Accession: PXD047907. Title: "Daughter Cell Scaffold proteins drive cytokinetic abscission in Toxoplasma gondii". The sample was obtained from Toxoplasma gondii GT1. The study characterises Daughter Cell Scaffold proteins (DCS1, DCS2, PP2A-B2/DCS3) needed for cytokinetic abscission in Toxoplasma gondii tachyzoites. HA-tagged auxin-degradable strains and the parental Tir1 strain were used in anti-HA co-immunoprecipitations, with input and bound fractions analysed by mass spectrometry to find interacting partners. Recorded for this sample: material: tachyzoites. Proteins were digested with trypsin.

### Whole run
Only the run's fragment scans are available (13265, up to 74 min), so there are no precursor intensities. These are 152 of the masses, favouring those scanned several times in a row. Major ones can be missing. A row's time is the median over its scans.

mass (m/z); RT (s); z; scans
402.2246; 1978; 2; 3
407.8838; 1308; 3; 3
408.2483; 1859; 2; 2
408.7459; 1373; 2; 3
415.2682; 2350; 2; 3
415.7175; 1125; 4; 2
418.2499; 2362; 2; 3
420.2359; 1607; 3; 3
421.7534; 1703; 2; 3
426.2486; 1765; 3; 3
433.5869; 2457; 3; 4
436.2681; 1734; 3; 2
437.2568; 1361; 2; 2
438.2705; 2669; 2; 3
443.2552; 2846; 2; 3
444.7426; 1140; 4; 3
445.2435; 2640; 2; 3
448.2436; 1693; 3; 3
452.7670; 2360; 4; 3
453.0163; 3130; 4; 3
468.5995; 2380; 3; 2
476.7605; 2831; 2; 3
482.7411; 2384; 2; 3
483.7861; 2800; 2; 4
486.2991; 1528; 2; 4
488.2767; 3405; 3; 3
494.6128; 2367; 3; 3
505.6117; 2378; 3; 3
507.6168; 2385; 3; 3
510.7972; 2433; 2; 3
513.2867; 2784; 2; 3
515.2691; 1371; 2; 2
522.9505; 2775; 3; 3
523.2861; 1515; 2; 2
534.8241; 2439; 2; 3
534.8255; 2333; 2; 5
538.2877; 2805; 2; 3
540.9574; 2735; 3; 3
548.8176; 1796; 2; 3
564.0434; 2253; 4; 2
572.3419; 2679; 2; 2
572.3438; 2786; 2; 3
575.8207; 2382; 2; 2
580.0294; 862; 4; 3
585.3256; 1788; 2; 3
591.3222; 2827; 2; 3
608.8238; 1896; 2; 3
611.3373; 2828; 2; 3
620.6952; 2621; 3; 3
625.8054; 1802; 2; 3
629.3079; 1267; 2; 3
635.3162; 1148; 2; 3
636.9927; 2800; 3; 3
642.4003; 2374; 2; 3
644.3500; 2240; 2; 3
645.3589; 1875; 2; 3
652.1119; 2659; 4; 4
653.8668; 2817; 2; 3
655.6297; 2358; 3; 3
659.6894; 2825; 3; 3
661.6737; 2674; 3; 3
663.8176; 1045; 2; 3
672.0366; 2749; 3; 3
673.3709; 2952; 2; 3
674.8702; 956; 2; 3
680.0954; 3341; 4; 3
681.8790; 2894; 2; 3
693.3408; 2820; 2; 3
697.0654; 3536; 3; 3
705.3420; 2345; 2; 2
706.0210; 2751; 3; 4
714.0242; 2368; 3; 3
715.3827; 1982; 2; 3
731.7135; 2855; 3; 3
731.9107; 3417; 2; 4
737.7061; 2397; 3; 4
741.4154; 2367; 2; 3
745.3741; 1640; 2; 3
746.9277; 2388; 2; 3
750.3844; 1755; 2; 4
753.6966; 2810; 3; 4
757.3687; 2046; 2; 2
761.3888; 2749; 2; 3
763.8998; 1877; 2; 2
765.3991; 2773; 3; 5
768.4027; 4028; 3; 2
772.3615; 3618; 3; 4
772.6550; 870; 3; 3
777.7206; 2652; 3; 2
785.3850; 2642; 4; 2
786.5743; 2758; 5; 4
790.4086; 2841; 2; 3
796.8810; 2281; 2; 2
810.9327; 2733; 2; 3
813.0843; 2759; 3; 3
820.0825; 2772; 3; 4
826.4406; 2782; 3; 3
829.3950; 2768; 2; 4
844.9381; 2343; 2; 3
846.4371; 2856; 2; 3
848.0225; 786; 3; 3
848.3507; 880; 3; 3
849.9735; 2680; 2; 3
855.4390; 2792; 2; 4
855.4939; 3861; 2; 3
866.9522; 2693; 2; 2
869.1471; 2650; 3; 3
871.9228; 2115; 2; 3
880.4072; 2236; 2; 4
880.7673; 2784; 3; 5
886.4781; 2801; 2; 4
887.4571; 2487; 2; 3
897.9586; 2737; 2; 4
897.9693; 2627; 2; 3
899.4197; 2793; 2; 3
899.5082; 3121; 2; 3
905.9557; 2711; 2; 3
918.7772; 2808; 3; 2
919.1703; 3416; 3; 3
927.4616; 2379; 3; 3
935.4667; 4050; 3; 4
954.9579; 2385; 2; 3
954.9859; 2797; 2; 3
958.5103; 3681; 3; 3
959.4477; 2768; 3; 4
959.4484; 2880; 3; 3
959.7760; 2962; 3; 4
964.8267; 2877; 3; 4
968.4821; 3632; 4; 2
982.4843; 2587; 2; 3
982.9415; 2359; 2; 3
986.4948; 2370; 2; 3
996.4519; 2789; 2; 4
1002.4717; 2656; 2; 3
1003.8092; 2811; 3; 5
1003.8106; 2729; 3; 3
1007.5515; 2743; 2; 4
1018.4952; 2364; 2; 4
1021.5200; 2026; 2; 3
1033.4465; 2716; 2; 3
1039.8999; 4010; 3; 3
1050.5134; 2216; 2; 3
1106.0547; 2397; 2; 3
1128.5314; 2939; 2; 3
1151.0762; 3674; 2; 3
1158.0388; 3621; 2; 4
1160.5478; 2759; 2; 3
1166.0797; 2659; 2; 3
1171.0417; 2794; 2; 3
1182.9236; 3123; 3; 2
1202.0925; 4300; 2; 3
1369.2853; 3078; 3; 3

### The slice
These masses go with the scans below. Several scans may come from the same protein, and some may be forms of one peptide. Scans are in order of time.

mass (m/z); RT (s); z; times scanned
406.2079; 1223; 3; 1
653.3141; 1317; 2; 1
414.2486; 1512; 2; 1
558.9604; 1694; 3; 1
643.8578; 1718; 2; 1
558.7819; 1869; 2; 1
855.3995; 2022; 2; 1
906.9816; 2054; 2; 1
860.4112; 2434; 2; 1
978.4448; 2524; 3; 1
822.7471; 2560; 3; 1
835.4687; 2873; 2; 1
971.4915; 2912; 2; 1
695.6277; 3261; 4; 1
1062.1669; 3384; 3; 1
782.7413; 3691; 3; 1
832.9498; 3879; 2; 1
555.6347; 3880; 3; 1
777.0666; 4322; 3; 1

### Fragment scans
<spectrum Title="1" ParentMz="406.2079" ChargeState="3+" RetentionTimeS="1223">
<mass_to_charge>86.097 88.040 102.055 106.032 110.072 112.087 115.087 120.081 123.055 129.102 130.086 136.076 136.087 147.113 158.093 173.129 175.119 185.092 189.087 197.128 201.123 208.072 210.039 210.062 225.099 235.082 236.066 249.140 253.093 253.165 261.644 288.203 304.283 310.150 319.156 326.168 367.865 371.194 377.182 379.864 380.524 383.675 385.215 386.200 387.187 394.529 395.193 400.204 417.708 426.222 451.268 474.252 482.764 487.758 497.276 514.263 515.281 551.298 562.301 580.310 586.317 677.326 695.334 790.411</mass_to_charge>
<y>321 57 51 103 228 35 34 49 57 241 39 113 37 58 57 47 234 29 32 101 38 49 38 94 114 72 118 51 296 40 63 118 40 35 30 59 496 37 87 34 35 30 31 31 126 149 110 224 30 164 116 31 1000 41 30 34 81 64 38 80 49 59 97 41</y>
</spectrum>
Assigned peaks: 175.119 y1, 288.203 y2, 451.268 y3, 580.310 y4, 695.334 y5, 426.222 y6^2+, 482.764 y7^2+, 551.298 y8^2+, 367.865 y8^3+, 253.093 b2, 261.644 b4^2+, 319.156 b5^2+, 383.675 b6^2+, 158.093 y1-NH3, 562.301 y4-H2O, 677.326 y5-H2O, 417.708 y6-NH3^2+, 474.252 y7-NH3^2+, 235.082 b2-H2O, 310.150 b5-H2O^2+, 88.040 a1, 225.099 a2, 400.204 precursor-H2O^3+, 514.263 int. LRDE, 86.097 Imm-L/I, 102.055 Imm-E, 110.072 Imm-H, 112.087 Imm-R-NH3, 136.076 Imm-Y
Candidate peptides:
- DHLRDEYLR - 0.99
Source protein: DNA helicase (TGGT1_219700, S7V296)

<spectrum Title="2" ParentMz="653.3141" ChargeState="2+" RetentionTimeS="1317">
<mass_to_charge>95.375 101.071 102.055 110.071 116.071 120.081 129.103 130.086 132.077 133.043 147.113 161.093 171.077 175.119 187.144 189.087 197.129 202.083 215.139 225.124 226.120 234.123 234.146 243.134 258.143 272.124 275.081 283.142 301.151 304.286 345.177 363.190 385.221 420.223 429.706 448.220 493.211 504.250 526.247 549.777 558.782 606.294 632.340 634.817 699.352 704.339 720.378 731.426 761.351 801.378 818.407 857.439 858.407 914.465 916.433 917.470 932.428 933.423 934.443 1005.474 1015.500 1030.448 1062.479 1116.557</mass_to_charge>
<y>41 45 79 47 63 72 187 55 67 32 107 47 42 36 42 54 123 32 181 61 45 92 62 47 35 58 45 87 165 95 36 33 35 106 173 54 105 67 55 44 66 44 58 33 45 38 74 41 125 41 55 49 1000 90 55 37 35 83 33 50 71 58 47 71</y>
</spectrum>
Assigned peaks: 175.119 y1, 504.250 y5, 704.339 y7, 761.351 y8, 858.407 y9, 429.706 y9^2+, 1005.474 y10, 301.151 b3, 448.220 b4, 283.142 b3-H2O, 420.223 a4, 226.120 int. PGA, 101.071 Imm-Q, 102.055 Imm-E, 120.081 Imm-F
Candidate peptides:
- VSNFPGAESQGGR - 0.99
Source protein: DNA helicase (TGGT1_219700, S7V296)

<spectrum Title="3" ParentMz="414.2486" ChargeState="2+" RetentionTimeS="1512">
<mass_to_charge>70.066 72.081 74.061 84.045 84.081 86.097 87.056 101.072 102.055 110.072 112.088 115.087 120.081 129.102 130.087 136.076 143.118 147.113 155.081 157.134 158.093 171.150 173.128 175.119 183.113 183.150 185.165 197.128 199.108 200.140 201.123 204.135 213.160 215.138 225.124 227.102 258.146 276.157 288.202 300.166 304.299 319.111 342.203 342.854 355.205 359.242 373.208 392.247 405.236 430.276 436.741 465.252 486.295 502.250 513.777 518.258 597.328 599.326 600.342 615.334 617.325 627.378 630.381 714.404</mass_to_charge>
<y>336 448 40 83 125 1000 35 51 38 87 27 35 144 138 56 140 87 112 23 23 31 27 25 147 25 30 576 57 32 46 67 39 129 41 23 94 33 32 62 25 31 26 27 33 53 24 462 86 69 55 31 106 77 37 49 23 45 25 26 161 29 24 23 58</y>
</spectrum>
Assigned peaks: 147.113 y1, 276.157 y2, 373.208 y3, 486.295 y4, 615.334 y5, 714.404 y6, 213.160 b2, 342.203 b3, 129.102 y1-H2O, 130.087 y1-NH3, 258.146 y2-H2O, 597.328 y5-H2O, 185.165 a2, 199.108 int. PE-CO, 227.102 int. PE, 70.066 Imm-P, 72.081 Imm-V, 84.045 Imm-E-H2O, 84.081 Imm-K-NH3, 86.097 Imm-L/I, 102.055 Imm-E
Candidate peptides:
- LVELPEK - 0.95
Source protein: DNA helicase (TGGT1_219700, S7V296)

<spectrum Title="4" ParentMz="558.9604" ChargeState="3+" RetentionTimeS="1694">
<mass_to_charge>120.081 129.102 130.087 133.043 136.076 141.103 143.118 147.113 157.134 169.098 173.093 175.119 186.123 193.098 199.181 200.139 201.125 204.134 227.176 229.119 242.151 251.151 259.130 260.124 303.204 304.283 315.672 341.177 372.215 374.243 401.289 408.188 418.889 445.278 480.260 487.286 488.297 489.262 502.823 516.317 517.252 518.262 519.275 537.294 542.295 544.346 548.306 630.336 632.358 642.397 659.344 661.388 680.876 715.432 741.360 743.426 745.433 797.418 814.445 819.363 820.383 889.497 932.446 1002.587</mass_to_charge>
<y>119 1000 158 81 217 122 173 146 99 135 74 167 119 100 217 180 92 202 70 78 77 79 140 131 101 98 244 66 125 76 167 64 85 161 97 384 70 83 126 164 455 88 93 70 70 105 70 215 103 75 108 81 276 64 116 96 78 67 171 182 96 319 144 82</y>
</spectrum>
Assigned peaks: 147.113 y1, 487.286 y5, 659.344 y7, 819.363 y8, 932.446 y9, 517.252 b4, 259.130 b4^2+, 630.336 b5, 315.672 b5^2+, 743.426 b6, 372.215 b6^2+, 129.102 y1-H2O, 130.087 y1-NH3, 200.139 y2-H2O, 201.125 y2-NH3, 133.043 Imm-C(cam)
Candidate peptides:
- HELHILLC[Carbamidomethyl]GDPATAK - 0.99
Source protein: DNA helicase (TGGT1_219700, S7V296)

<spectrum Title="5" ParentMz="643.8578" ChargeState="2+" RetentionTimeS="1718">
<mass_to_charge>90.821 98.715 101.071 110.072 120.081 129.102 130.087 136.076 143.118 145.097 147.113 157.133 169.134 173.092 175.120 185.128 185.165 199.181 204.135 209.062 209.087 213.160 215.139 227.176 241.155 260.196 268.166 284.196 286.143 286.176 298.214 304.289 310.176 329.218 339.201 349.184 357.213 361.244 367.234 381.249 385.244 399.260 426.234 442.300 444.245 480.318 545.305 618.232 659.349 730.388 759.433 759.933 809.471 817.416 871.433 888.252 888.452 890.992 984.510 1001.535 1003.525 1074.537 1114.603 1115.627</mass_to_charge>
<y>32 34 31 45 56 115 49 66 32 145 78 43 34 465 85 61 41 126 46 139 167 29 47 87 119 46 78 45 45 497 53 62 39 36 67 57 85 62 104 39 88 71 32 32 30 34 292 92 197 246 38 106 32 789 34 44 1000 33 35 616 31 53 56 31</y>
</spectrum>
Assigned peaks: 175.120 y1, 349.184 y3, 545.305 y5, 659.349 y6, 730.388 y7, 817.416 y8, 888.452 y9, 1001.535 y10, 173.092 b2, 286.176 b3, 399.260 b4, 871.433 y9-NH3, 984.510 y10-NH3, 268.166 b3-H2O, 381.249 b4-H2O, 145.097 a2, 157.133 int. AI-CO, 185.128 int. AI, 199.181 int. IL-CO, 227.176 int. IL, 298.214 int. AIL, 385.244 int. ILAS
Candidate peptides:
- TAILASANPVSSR - 0.99
Source protein: DNA helicase (TGGT1_219700, S7V296)

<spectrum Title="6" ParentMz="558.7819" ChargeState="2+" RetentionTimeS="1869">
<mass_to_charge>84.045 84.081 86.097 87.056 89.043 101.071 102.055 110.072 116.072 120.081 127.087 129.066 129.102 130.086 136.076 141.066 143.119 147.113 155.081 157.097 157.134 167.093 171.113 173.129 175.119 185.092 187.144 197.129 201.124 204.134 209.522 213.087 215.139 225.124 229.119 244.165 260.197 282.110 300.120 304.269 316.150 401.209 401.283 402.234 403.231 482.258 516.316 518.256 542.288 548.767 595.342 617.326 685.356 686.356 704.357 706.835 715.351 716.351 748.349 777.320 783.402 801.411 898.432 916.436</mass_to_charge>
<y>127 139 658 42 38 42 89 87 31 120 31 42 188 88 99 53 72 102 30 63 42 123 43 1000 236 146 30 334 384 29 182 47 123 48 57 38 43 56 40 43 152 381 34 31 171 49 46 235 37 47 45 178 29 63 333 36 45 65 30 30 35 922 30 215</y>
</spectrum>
Assigned peaks: 175.119 y1, 403.231 y3, 518.256 y4, 617.326 y5, 704.357 y6, 801.411 y7, 401.209 y7^2+, 916.436 y8, 201.124 b2, 316.150 b3, 783.402 y7-H2O, 898.432 y8-H2O, 173.129 a2, 157.097 int. PS-CO, 185.092 int. PS, 213.087 int. DP, 229.119 int. LD, 282.110 int. DPS-H2O, 300.120 int. DPS, 86.097 Imm-L/I
Candidate peptides:
- SLDPSVDLDR - 0.99
Source protein: DNA helicase (TGGT1_219700, S7V296)

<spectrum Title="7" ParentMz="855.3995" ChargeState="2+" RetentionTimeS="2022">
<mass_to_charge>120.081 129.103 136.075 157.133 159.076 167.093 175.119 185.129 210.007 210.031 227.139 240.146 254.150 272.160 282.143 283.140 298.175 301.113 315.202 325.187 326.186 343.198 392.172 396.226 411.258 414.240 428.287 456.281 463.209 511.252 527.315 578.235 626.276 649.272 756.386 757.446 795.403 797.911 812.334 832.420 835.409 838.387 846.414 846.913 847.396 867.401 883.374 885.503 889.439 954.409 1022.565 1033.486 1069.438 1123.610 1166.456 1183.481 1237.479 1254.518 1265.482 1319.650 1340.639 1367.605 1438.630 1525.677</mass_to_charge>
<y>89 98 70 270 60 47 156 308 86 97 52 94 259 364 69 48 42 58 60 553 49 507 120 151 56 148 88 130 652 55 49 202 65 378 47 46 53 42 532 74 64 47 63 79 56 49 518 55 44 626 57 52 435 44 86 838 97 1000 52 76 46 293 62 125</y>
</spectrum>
Assigned peaks: 175.119 y1, 392.172 y3, 463.209 y4, 578.235 y5, 649.272 y6, 812.334 y7, 883.374 y8, 954.409 y9, 1069.438 y10, 1183.481 y11, 1254.518 y12, 1367.605 y13, 1438.630 y14, 1525.677 y15, 185.129 b2, 272.160 b3, 343.198 b4, 456.281 b5, 527.315 b6, 756.386 b8, 1166.456 y11-NH3, 1237.479 y12-NH3, 254.150 b3-H2O, 325.187 b4-H2O, 157.133 a2, 315.202 a4, 428.287 a5, 159.076 int. SA, 301.113 int. AND, 136.075 Imm-Y
Candidate peptides:
- AISALANDAAYADAGC[Carbamidomethyl]R - 0.99
Source protein: DNA helicase (TGGT1_219700, S7V296)

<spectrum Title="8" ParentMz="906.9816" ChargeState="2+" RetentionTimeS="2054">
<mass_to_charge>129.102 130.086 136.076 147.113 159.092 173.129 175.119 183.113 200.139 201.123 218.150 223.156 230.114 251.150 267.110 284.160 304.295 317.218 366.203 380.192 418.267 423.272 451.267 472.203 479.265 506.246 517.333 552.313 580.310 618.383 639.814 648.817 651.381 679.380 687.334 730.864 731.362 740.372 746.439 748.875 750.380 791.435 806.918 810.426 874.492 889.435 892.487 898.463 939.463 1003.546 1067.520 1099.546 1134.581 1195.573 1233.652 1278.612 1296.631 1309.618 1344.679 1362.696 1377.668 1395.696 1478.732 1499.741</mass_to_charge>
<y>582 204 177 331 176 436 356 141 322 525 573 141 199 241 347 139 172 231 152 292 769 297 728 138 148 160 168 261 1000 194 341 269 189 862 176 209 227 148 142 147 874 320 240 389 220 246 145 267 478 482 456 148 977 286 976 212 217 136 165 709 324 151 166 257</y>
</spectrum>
Assigned peaks: 147.113 y1, 218.150 y2, 317.218 y3, 418.267 y4, 517.333 y5, 618.383 y6, 746.439 y7, 874.492 y8, 1003.546 y9, 1134.581 y10, 1233.652 y11, 1362.696 y12, 1499.741 y13, 750.380 y13^2+, 806.918 y14^2+, 201.123 b2, 451.267 b4, 580.310 b5, 679.380 b6, 810.426 b7, 939.463 b8, 1067.520 b9, 1195.573 b10, 1296.631 b11, 648.817 b11^2+, 1395.696 b12, 748.875 b13^2+, 129.102 y1-H2O, 130.086 y1-NH3, 200.139 y2-H2O, 1344.679 y12-H2O, 183.113 b2-H2O, 1278.612 b11-H2O, 639.814 b11-H2O^2+, 1478.732 b13-H2O, 173.129 a2, 423.272 a4, 552.313 a5, 651.381 a6, 898.463 precursor-NH3^2+, 223.156 int. LH-CO, 230.114 int. QT, 251.150 int. LH, 267.110 int. HE, 380.192 int. LHE, 479.265 int. LHEV
Candidate peptides:
- SILHEVMEQQTVTVAK - 0.99
Source protein: DNA helicase (TGGT1_219700, S7V296)

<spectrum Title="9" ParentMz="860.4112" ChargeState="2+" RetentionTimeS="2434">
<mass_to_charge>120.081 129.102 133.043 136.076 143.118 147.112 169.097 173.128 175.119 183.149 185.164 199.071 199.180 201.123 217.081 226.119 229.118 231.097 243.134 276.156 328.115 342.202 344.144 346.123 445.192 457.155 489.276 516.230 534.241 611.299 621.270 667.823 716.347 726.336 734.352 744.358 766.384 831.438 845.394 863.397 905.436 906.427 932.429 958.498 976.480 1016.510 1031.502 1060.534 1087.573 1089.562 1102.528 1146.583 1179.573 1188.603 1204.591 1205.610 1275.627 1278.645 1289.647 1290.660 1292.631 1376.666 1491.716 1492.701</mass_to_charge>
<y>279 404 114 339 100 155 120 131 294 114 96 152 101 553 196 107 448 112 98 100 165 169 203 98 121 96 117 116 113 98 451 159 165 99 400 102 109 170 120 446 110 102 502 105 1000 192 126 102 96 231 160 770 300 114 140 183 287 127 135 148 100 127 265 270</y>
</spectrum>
Assigned peaks: 147.112 y1, 276.156 y2, 534.241 y4, 621.270 y5, 734.352 y6, 863.397 y7, 976.480 y8, 1089.562 y9, 1146.583 y10, 1275.627 y11, 1376.666 y12, 1491.716 y13, 229.118 b2, 344.144 b3, 445.192 b4, 129.102 y1-H2O, 516.230 y4-H2O, 716.347 y6-H2O, 845.394 y7-H2O, 726.336 b7-H2O, 201.123 a2, 199.071 int. DT-H2O, 217.081 int. DT, 231.097 int. TE, 243.134 int. LE, 328.115 int. EDT-H2O, 346.123 int. EDT
Candidate peptides:
- VEDTEGILELSEEEK - 0.99
Source protein: DNA helicase (TGGT1_219700, S7V296)

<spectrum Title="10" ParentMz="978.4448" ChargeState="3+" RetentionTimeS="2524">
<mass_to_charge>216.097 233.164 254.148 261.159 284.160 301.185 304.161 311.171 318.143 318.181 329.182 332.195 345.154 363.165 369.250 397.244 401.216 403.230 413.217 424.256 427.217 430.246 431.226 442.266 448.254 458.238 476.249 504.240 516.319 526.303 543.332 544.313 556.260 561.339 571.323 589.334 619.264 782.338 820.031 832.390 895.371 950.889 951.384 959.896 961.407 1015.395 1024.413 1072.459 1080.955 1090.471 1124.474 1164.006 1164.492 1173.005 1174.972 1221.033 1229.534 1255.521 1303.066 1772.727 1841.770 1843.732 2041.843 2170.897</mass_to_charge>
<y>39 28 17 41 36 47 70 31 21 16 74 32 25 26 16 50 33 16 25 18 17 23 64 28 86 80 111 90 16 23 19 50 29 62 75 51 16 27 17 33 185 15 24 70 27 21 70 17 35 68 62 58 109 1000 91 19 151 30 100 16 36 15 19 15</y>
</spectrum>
Assigned peaks: 304.161 y2, 504.240 y4, 619.264 y5, 832.390 y7, 1090.471 y9, 895.371 y16^2+, 959.896 y17^2+, 1024.413 y18^2+, 1080.955 y19^2+, 1124.474 y20^2+, 1173.005 y21^2+, 1229.534 y22^2+, 1303.066 y23^2+, 216.097 b3, 329.182 b4, 476.249 b5, 589.334 b6, 1072.459 y9-H2O, 1772.727 y16-NH3, 950.889 y17-H2O^2+, 951.384 y17-NH3^2+, 1164.006 y21-H2O^2+, 1164.492 y21-NH3^2+, 1221.033 y22-NH3^2+, 311.171 b4-H2O, 458.238 b5-H2O, 571.323 b6-H2O, 301.185 a4, 448.254 a5, 561.339 a6, 233.164 int. LF-CO, 261.159 int. LF, 332.195 int. ALF, 427.217 int. PSLE, 556.260 int. PSLEE
Candidate peptides:
- GSALFLPSLEEPANAAC[Carbamidomethyl]DEEGRDAEER - 0.99
Source protein: DNA helicase (TGGT1_219700, S7V296)

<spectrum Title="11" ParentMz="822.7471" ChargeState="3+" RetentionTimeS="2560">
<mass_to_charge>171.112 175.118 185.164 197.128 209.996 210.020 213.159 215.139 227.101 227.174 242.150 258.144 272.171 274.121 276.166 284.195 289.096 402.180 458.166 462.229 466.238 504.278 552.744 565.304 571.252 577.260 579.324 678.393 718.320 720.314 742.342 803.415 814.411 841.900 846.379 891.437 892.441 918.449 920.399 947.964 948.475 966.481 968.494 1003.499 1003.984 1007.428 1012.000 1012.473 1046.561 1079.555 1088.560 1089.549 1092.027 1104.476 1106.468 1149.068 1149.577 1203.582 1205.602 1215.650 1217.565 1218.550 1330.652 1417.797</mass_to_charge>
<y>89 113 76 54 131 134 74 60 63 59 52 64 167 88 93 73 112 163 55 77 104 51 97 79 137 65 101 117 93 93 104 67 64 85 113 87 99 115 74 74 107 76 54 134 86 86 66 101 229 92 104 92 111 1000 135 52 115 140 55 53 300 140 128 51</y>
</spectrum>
Assigned peaks: 175.118 y1, 276.166 y2, 462.229 y4, 720.314 y6, 920.399 y8, 1007.428 y9, 1104.476 y10, 552.744 y10^2+, 1217.565 y11, 1330.652 y12, 841.900 y16^2+, 891.437 y17^2+, 947.964 y18^2+, 1012.000 y19^2+, 1092.027 y20^2+, 171.112 b2, 284.195 b3, 1003.499 y19-NH3^2+, 402.180 int. LC[Carbamidomethyl]Q
Candidate peptides:
- GILC[Carbamidomethyl]QLVGGTHLLPSAEEEGETR - 0.99
Source protein: DNA helicase (TGGT1_219700, S7V296)

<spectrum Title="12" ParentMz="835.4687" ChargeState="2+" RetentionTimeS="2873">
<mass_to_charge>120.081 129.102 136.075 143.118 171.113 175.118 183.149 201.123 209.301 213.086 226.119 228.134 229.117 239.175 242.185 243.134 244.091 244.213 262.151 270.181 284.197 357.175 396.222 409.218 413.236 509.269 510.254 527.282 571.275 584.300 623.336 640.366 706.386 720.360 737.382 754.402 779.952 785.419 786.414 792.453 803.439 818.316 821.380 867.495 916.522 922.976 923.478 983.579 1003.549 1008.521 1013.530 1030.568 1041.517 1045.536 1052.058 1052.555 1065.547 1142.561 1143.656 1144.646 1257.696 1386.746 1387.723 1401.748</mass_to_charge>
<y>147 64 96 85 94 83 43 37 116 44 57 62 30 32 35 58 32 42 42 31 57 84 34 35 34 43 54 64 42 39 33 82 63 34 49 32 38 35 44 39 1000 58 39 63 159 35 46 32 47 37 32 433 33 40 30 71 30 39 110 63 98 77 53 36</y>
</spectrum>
Assigned peaks: 175.118 y1, 262.151 y2, 409.218 y3, 706.386 y6, 803.439 y7, 916.522 y8, 1030.568 y9, 1143.656 y10, 1257.696 y11, 1386.746 y12, 171.113 b2, 284.197 b3, 413.236 b4, 527.282 b5, 640.366 b6, 754.402 b7, 867.495 b8, 786.414 y7-NH3, 1013.530 y9-NH3, 509.269 b5-H2O, 510.254 b5-NH3, 623.336 b6-NH3, 737.382 b7-NH3, 143.118 a2, 201.123 int. SL, 228.134 int. NI, 243.134 int. IE, 244.091 int. EN, 357.175 int. IEN, 120.081 Imm-F
Candidate peptides:
- AVIENINLPPSLFSR - 0.99
Source protein: DNA helicase (TGGT1_219700, S7V296)

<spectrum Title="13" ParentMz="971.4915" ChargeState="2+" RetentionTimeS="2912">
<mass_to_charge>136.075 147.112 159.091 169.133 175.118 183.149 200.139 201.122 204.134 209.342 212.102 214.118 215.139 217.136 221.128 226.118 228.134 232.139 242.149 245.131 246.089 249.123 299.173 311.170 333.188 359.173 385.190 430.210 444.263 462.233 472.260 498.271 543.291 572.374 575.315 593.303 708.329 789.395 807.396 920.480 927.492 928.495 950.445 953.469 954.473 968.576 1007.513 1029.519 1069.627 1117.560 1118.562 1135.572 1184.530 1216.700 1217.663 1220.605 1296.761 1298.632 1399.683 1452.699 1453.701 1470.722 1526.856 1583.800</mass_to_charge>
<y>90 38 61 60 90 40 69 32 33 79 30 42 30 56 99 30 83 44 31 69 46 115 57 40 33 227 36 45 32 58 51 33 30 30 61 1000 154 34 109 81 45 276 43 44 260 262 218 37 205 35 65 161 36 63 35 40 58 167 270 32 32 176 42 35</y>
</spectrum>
Assigned peaks: 175.118 y1, 232.139 y2, 333.188 y3, 593.303 y5, 708.329 y6, 920.480 y8, 1007.513 y9, 1298.632 y11, 1399.683 y12, 1470.722 y13, 1583.800 y14, 245.131 b2, 359.173 b3, 472.260 b4, 543.291 b5, 807.396 b7, 1135.572 b10, 1452.699 y13-H2O, 1453.701 y13-NH3, 789.395 b7-H2O, 1117.560 b10-H2O, 1118.562 b10-NH3, 217.136 a2, 444.263 a4, 200.139 int. NL-CO, 201.122 int. SL, 228.134 int. NL, 246.089 int. MN, 299.173 int. NLA, 430.210 int. MNLA, 136.075 Imm-Y
Candidate peptides:
- LMNLATYQSLVDPYTGR - 0.99
Source protein: DNA helicase (TGGT1_219700, S7V296)

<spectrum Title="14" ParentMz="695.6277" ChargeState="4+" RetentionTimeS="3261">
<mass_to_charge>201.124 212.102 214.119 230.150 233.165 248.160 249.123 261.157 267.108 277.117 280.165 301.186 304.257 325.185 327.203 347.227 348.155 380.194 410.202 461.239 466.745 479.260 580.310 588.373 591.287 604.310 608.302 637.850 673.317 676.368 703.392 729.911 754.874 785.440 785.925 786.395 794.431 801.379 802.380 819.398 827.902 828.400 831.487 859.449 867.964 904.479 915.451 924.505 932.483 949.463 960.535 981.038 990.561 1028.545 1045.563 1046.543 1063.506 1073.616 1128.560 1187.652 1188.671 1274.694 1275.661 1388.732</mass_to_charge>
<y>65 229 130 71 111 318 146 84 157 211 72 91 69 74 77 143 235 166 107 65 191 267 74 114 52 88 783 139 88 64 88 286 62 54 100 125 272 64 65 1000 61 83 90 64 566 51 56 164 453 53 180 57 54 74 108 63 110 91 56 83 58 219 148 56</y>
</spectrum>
Assigned peaks: 248.160 y2, 347.227 y3, 588.373 y5, 703.392 y6, 831.487 y7, 960.535 y8, 1073.616 y9, 1187.652 y10, 1274.694 y11, 637.850 y11^2+, 729.911 y13^2+, 794.431 y14^2+, 867.964 y15^2+, 924.505 y16^2+, 267.108 b2, 380.194 b3, 479.260 b4, 608.302 b5, 819.398 b7, 410.202 b7^2+, 932.483 b8, 466.745 b8^2+, 1045.563 b9, 230.150 y2-H2O, 785.925 y14-NH3^2+, 859.449 y15-NH3^2+, 801.379 b7-H2O, 915.451 b8-NH3, 1028.545 b9-NH3, 580.310 a5, 201.124 int. LS, 212.102 int. PN, 233.165 int. LF-CO, 249.123 int. FE-CO, 261.157 int. LF, 277.117 int. FE, 325.185 int. PNL, 348.155 int. FEA, 461.239 int. LFEA, 802.380 b7-H2O isotope
Candidate peptides:
- HEIVEPNLLFEALSNLEKDQIVTK - 0.99
Source protein: DNA helicase (TGGT1_219700, S7V296)

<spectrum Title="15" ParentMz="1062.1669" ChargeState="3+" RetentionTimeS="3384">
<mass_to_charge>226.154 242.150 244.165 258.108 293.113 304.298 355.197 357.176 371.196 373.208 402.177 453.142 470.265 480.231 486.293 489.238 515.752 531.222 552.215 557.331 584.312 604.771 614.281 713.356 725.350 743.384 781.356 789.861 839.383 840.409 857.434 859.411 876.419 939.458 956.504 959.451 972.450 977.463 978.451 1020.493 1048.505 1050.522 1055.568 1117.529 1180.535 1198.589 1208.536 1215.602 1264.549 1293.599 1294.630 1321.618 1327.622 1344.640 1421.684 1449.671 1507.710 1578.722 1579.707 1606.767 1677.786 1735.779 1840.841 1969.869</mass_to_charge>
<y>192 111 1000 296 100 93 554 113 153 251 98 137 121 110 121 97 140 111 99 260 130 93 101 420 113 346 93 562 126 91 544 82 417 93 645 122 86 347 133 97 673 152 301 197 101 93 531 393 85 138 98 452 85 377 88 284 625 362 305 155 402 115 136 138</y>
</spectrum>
Assigned peaks: 244.165 y2, 373.208 y3, 486.293 y4, 557.331 y5, 743.384 y7, 857.434 y8, 956.504 y9, 1055.568 y10, 1215.602 y11, 1344.640 y12, 1507.710 y13, 1606.767 y14, 470.265 b4, 584.312 b5, 713.356 b6, 357.176 b6^2+, 876.419 b7, 977.463 b8, 489.238 b8^2+, 1048.505 b9, 1208.536 b10, 604.771 b10^2+, 1321.618 b11, 1449.671 b12, 725.350 b12^2+, 1578.722 b13, 789.861 b13^2+, 1677.786 b14, 1840.841 b15, 1969.869 b16, 226.154 y2-H2O, 355.197 y3-H2O, 840.409 y8-NH3, 1198.589 y11-NH3, 1327.622 y12-NH3, 959.451 b8-H2O, 480.231 b8-H2O^2+, 515.752 b9-H2O^2+, 781.356 b13-NH3^2+, 1180.535 a10, 1421.684 a12, 242.150 int. LQ, 258.108 int. QE, 293.113 int. EY, 402.177 int. C[Carbamidomethyl]LQ, 453.142 int. YEC[Carbamidomethyl], 531.222 int. C[Carbamidomethyl]LQE, 552.215 int. VYEC[Carbamidomethyl]
Candidate peptides:
- RVDVNEYTAC[Carbamidomethyl]LQEVYEC[Carbamidomethyl]VVNGEALEPK - 0.99
Source protein: DNA helicase (TGGT1_219700, S7V296)

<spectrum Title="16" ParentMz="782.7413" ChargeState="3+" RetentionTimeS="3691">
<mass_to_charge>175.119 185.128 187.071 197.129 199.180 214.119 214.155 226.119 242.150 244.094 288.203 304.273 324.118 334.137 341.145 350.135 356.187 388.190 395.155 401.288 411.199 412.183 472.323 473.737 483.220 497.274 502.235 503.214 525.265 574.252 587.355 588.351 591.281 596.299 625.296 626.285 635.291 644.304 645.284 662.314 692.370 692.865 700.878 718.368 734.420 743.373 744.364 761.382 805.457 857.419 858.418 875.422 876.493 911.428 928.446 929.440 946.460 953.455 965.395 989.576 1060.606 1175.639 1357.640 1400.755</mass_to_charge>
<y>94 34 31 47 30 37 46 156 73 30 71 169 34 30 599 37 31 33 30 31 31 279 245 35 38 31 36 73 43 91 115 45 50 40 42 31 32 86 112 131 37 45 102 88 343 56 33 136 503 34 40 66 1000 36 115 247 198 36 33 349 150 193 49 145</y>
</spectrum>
Assigned peaks: 175.119 y1, 288.203 y2, 401.288 y3, 472.323 y4, 587.355 y5, 734.420 y6, 805.457 y7, 876.493 y8, 989.576 y9, 1060.606 y10, 1175.639 y11, 1400.755 y13, 700.878 y13^2+, 242.150 b2, 591.281 b5, 662.314 b6, 761.382 b7, 875.422 b8, 946.460 b9, 1357.640 b13, 692.370 y13-NH3^2+, 388.190 b3-NH3, 502.235 b4-H2O, 503.214 b4-NH3, 574.252 b5-NH3, 644.304 b6-H2O, 645.284 b6-NH3, 743.373 b7-H2O, 744.364 b7-NH3, 857.419 b8-H2O, 928.446 b9-H2O, 929.440 b9-NH3, 214.155 a2, 185.128 int. AI, 187.071 int. DA, 214.119 int. VN, 226.119 int. PQ, 244.094 int. QD, 334.137 int. AFD, 341.145 int. PQD, 350.135 int. YDA, 411.199 int. NAPQ, 412.183 int. APQD, 525.265 int. PQDAI
Candidate peptides:
- QLYDAAVNAPQDAIAAFDAILR - 0.99
Source protein: DNA helicase (TGGT1_219700, S7V296)

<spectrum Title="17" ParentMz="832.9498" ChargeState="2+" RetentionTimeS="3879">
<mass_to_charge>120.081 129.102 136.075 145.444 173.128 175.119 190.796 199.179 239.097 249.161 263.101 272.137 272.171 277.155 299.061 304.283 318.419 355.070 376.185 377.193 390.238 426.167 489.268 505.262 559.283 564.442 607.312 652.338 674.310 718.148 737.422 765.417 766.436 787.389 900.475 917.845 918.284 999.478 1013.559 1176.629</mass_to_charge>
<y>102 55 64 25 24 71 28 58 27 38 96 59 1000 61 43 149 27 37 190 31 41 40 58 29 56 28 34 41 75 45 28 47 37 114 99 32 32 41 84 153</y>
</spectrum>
Assigned peaks: 175.119 y1, 272.171 y2, 559.283 y5, 674.310 y6, 787.389 y7, 900.475 y8, 1013.559 y9, 1176.629 y10, 263.101 b2, 376.185 b3, 489.268 b4, 652.338 b5, 765.417 b6, 737.422 a6, 249.161 int. IY-CO, 277.155 int. IY, 390.238 int. LIY, 505.262 int. DLIY, 120.081 Imm-F, 136.075 Imm-Y
Candidate peptides:
- FDLIYLLLDTADPR - 0.99
Source protein: DNA helicase (TGGT1_219700, S7V296)

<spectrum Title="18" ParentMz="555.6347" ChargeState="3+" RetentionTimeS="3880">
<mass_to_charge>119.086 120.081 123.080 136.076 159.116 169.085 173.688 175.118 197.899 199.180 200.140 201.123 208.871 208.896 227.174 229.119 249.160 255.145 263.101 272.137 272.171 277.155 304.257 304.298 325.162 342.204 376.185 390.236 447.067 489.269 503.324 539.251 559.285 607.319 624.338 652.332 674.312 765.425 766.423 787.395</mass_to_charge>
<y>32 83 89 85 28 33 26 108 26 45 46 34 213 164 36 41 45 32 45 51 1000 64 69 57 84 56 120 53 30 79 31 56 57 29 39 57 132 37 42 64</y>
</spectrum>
Same neutral mass as scan 17, at another charge and at about the same time. The peaks in common include scan 17's b4, b5, b6, y1, y2, y5, y6 and y7.
Assigned peaks: 175.118 y1, 272.171 y2, 559.285 y5, 674.312 y6, 787.395 y7, 263.101 b2, 376.185 b3, 489.269 b4, 652.332 b5, 765.425 b6, 255.145 y2-NH3, 624.338 a5, 199.180 int. LI-CO, 201.123 int. DL-CO, 227.174 int. LI, 229.119 int. DL, 249.160 int. IY-CO, 277.155 int. IY, 342.204 int. DLI, 390.236 int. LIY, 503.324 int. LIYL, 120.081 Imm-F, 136.076 Imm-Y
Candidate peptides:
- FDLIYLLLDTADPR - 0.99
Source protein: DNA helicase (TGGT1_219700, S7V296)

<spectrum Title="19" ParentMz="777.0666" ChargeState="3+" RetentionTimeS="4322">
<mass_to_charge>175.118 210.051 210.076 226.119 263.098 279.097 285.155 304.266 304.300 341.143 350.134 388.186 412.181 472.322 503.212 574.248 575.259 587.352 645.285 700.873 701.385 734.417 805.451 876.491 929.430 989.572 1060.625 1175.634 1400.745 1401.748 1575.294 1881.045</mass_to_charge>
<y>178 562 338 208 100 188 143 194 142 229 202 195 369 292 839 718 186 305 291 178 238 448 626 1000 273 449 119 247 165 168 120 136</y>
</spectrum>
Relative to scan 16, the neutral mass is about 17.02 Da lighter. Shared peaks include that scan's y5, y6, y7, y8, y9, y11, y13 and y13^2+. Moved by the same mass: that scan's b5 to 574.248, b6 to 645.285, b9 to 929.430.
Assigned peaks: 175.118 y1, 472.322 y4, 587.352 y5, 734.417 y6, 805.451 y7, 876.491 y8, 989.572 y9, 1175.634 y11, 1400.745 y13, 700.873 y13^2+, 388.186 b3, 503.212 b4, 574.248 b5, 645.285 b6, 929.430 b9, 226.119 int. PQ, 279.097 int. YD, 285.155 int. AVN, 341.143 int. PQD, 350.134 int. YDA, 412.181 int. APQD, 1401.748 y13 isotope
Candidate peptides:
- [Gln->pyro-Glu]-QLYDAAVNAPQDAIAAFDAILR - 0.99
Source protein: DNA helicase (TGGT1_219700, S7V296)

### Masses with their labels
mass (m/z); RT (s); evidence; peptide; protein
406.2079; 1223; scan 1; DHLRDEYLR; DNA helicase (S7V296)
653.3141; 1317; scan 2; VSNFPGAESQGGR; DNA helicase (S7V296)
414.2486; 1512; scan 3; LVELPEK; DNA helicase (S7V296)
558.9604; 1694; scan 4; HELHILLC[Carbamidomethyl]GDPATAK; DNA helicase (S7V296)
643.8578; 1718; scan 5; TAILASANPVSSR; DNA helicase (S7V296)
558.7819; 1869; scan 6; SLDPSVDLDR; DNA helicase (S7V296)
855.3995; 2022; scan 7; AISALANDAAYADAGC[Carbamidomethyl]R; DNA helicase (S7V296)
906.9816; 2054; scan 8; SILHEVMEQQTVTVAK; DNA helicase (S7V296)
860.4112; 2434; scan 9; VEDTEGILELSEEEK; DNA helicase (S7V296)
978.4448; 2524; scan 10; GSALFLPSLEEPANAAC[Carbamidomethyl]DEEGRDAEER; DNA helicase (S7V296)
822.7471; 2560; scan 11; GILC[Carbamidomethyl]QLVGGTHLLPSAEEEGETR; DNA helicase (S7V296)
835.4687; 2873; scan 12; AVIENINLPPSLFSR; DNA helicase (S7V296)
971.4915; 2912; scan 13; LMNLATYQSLVDPYTGR; DNA helicase (S7V296)
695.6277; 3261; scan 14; HEIVEPNLLFEALSNLEKDQIVTK; DNA helicase (S7V296)
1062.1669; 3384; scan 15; RVDVNEYTAC[Carbamidomethyl]LQEVYEC[Carbamidomethyl]VVNGEALEPK; DNA helicase (S7V296)
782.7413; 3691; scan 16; QLYDAAVNAPQDAIAAFDAILR; DNA helicase (S7V296)
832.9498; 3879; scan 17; FDLIYLLLDTADPR; DNA helicase (S7V296)
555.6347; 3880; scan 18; FDLIYLLLDTADPR; DNA helicase (S7V296)
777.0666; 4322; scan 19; [Gln->pyro-Glu]-QLYDAAVNAPQDAIAAFDAILR; DNA helicase (S7V296)

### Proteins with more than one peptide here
- Scans 1, 2, 3, 4, 5, 6, 7, 8, 9, 10, 11, 12, 13, 14, 15, 16, 17, 18 and 19: 17 peptides of DNA helicase (TGGT1_219700, S7V296). These scans cover residues 47-59, 183-214, 257-278, 327-336, 366-392, 420-426, 497-523, 593-615, 627-641, 710-725, 736-748, 754-782, 843-851, 899-915 and 976-999 of its 1014 residues.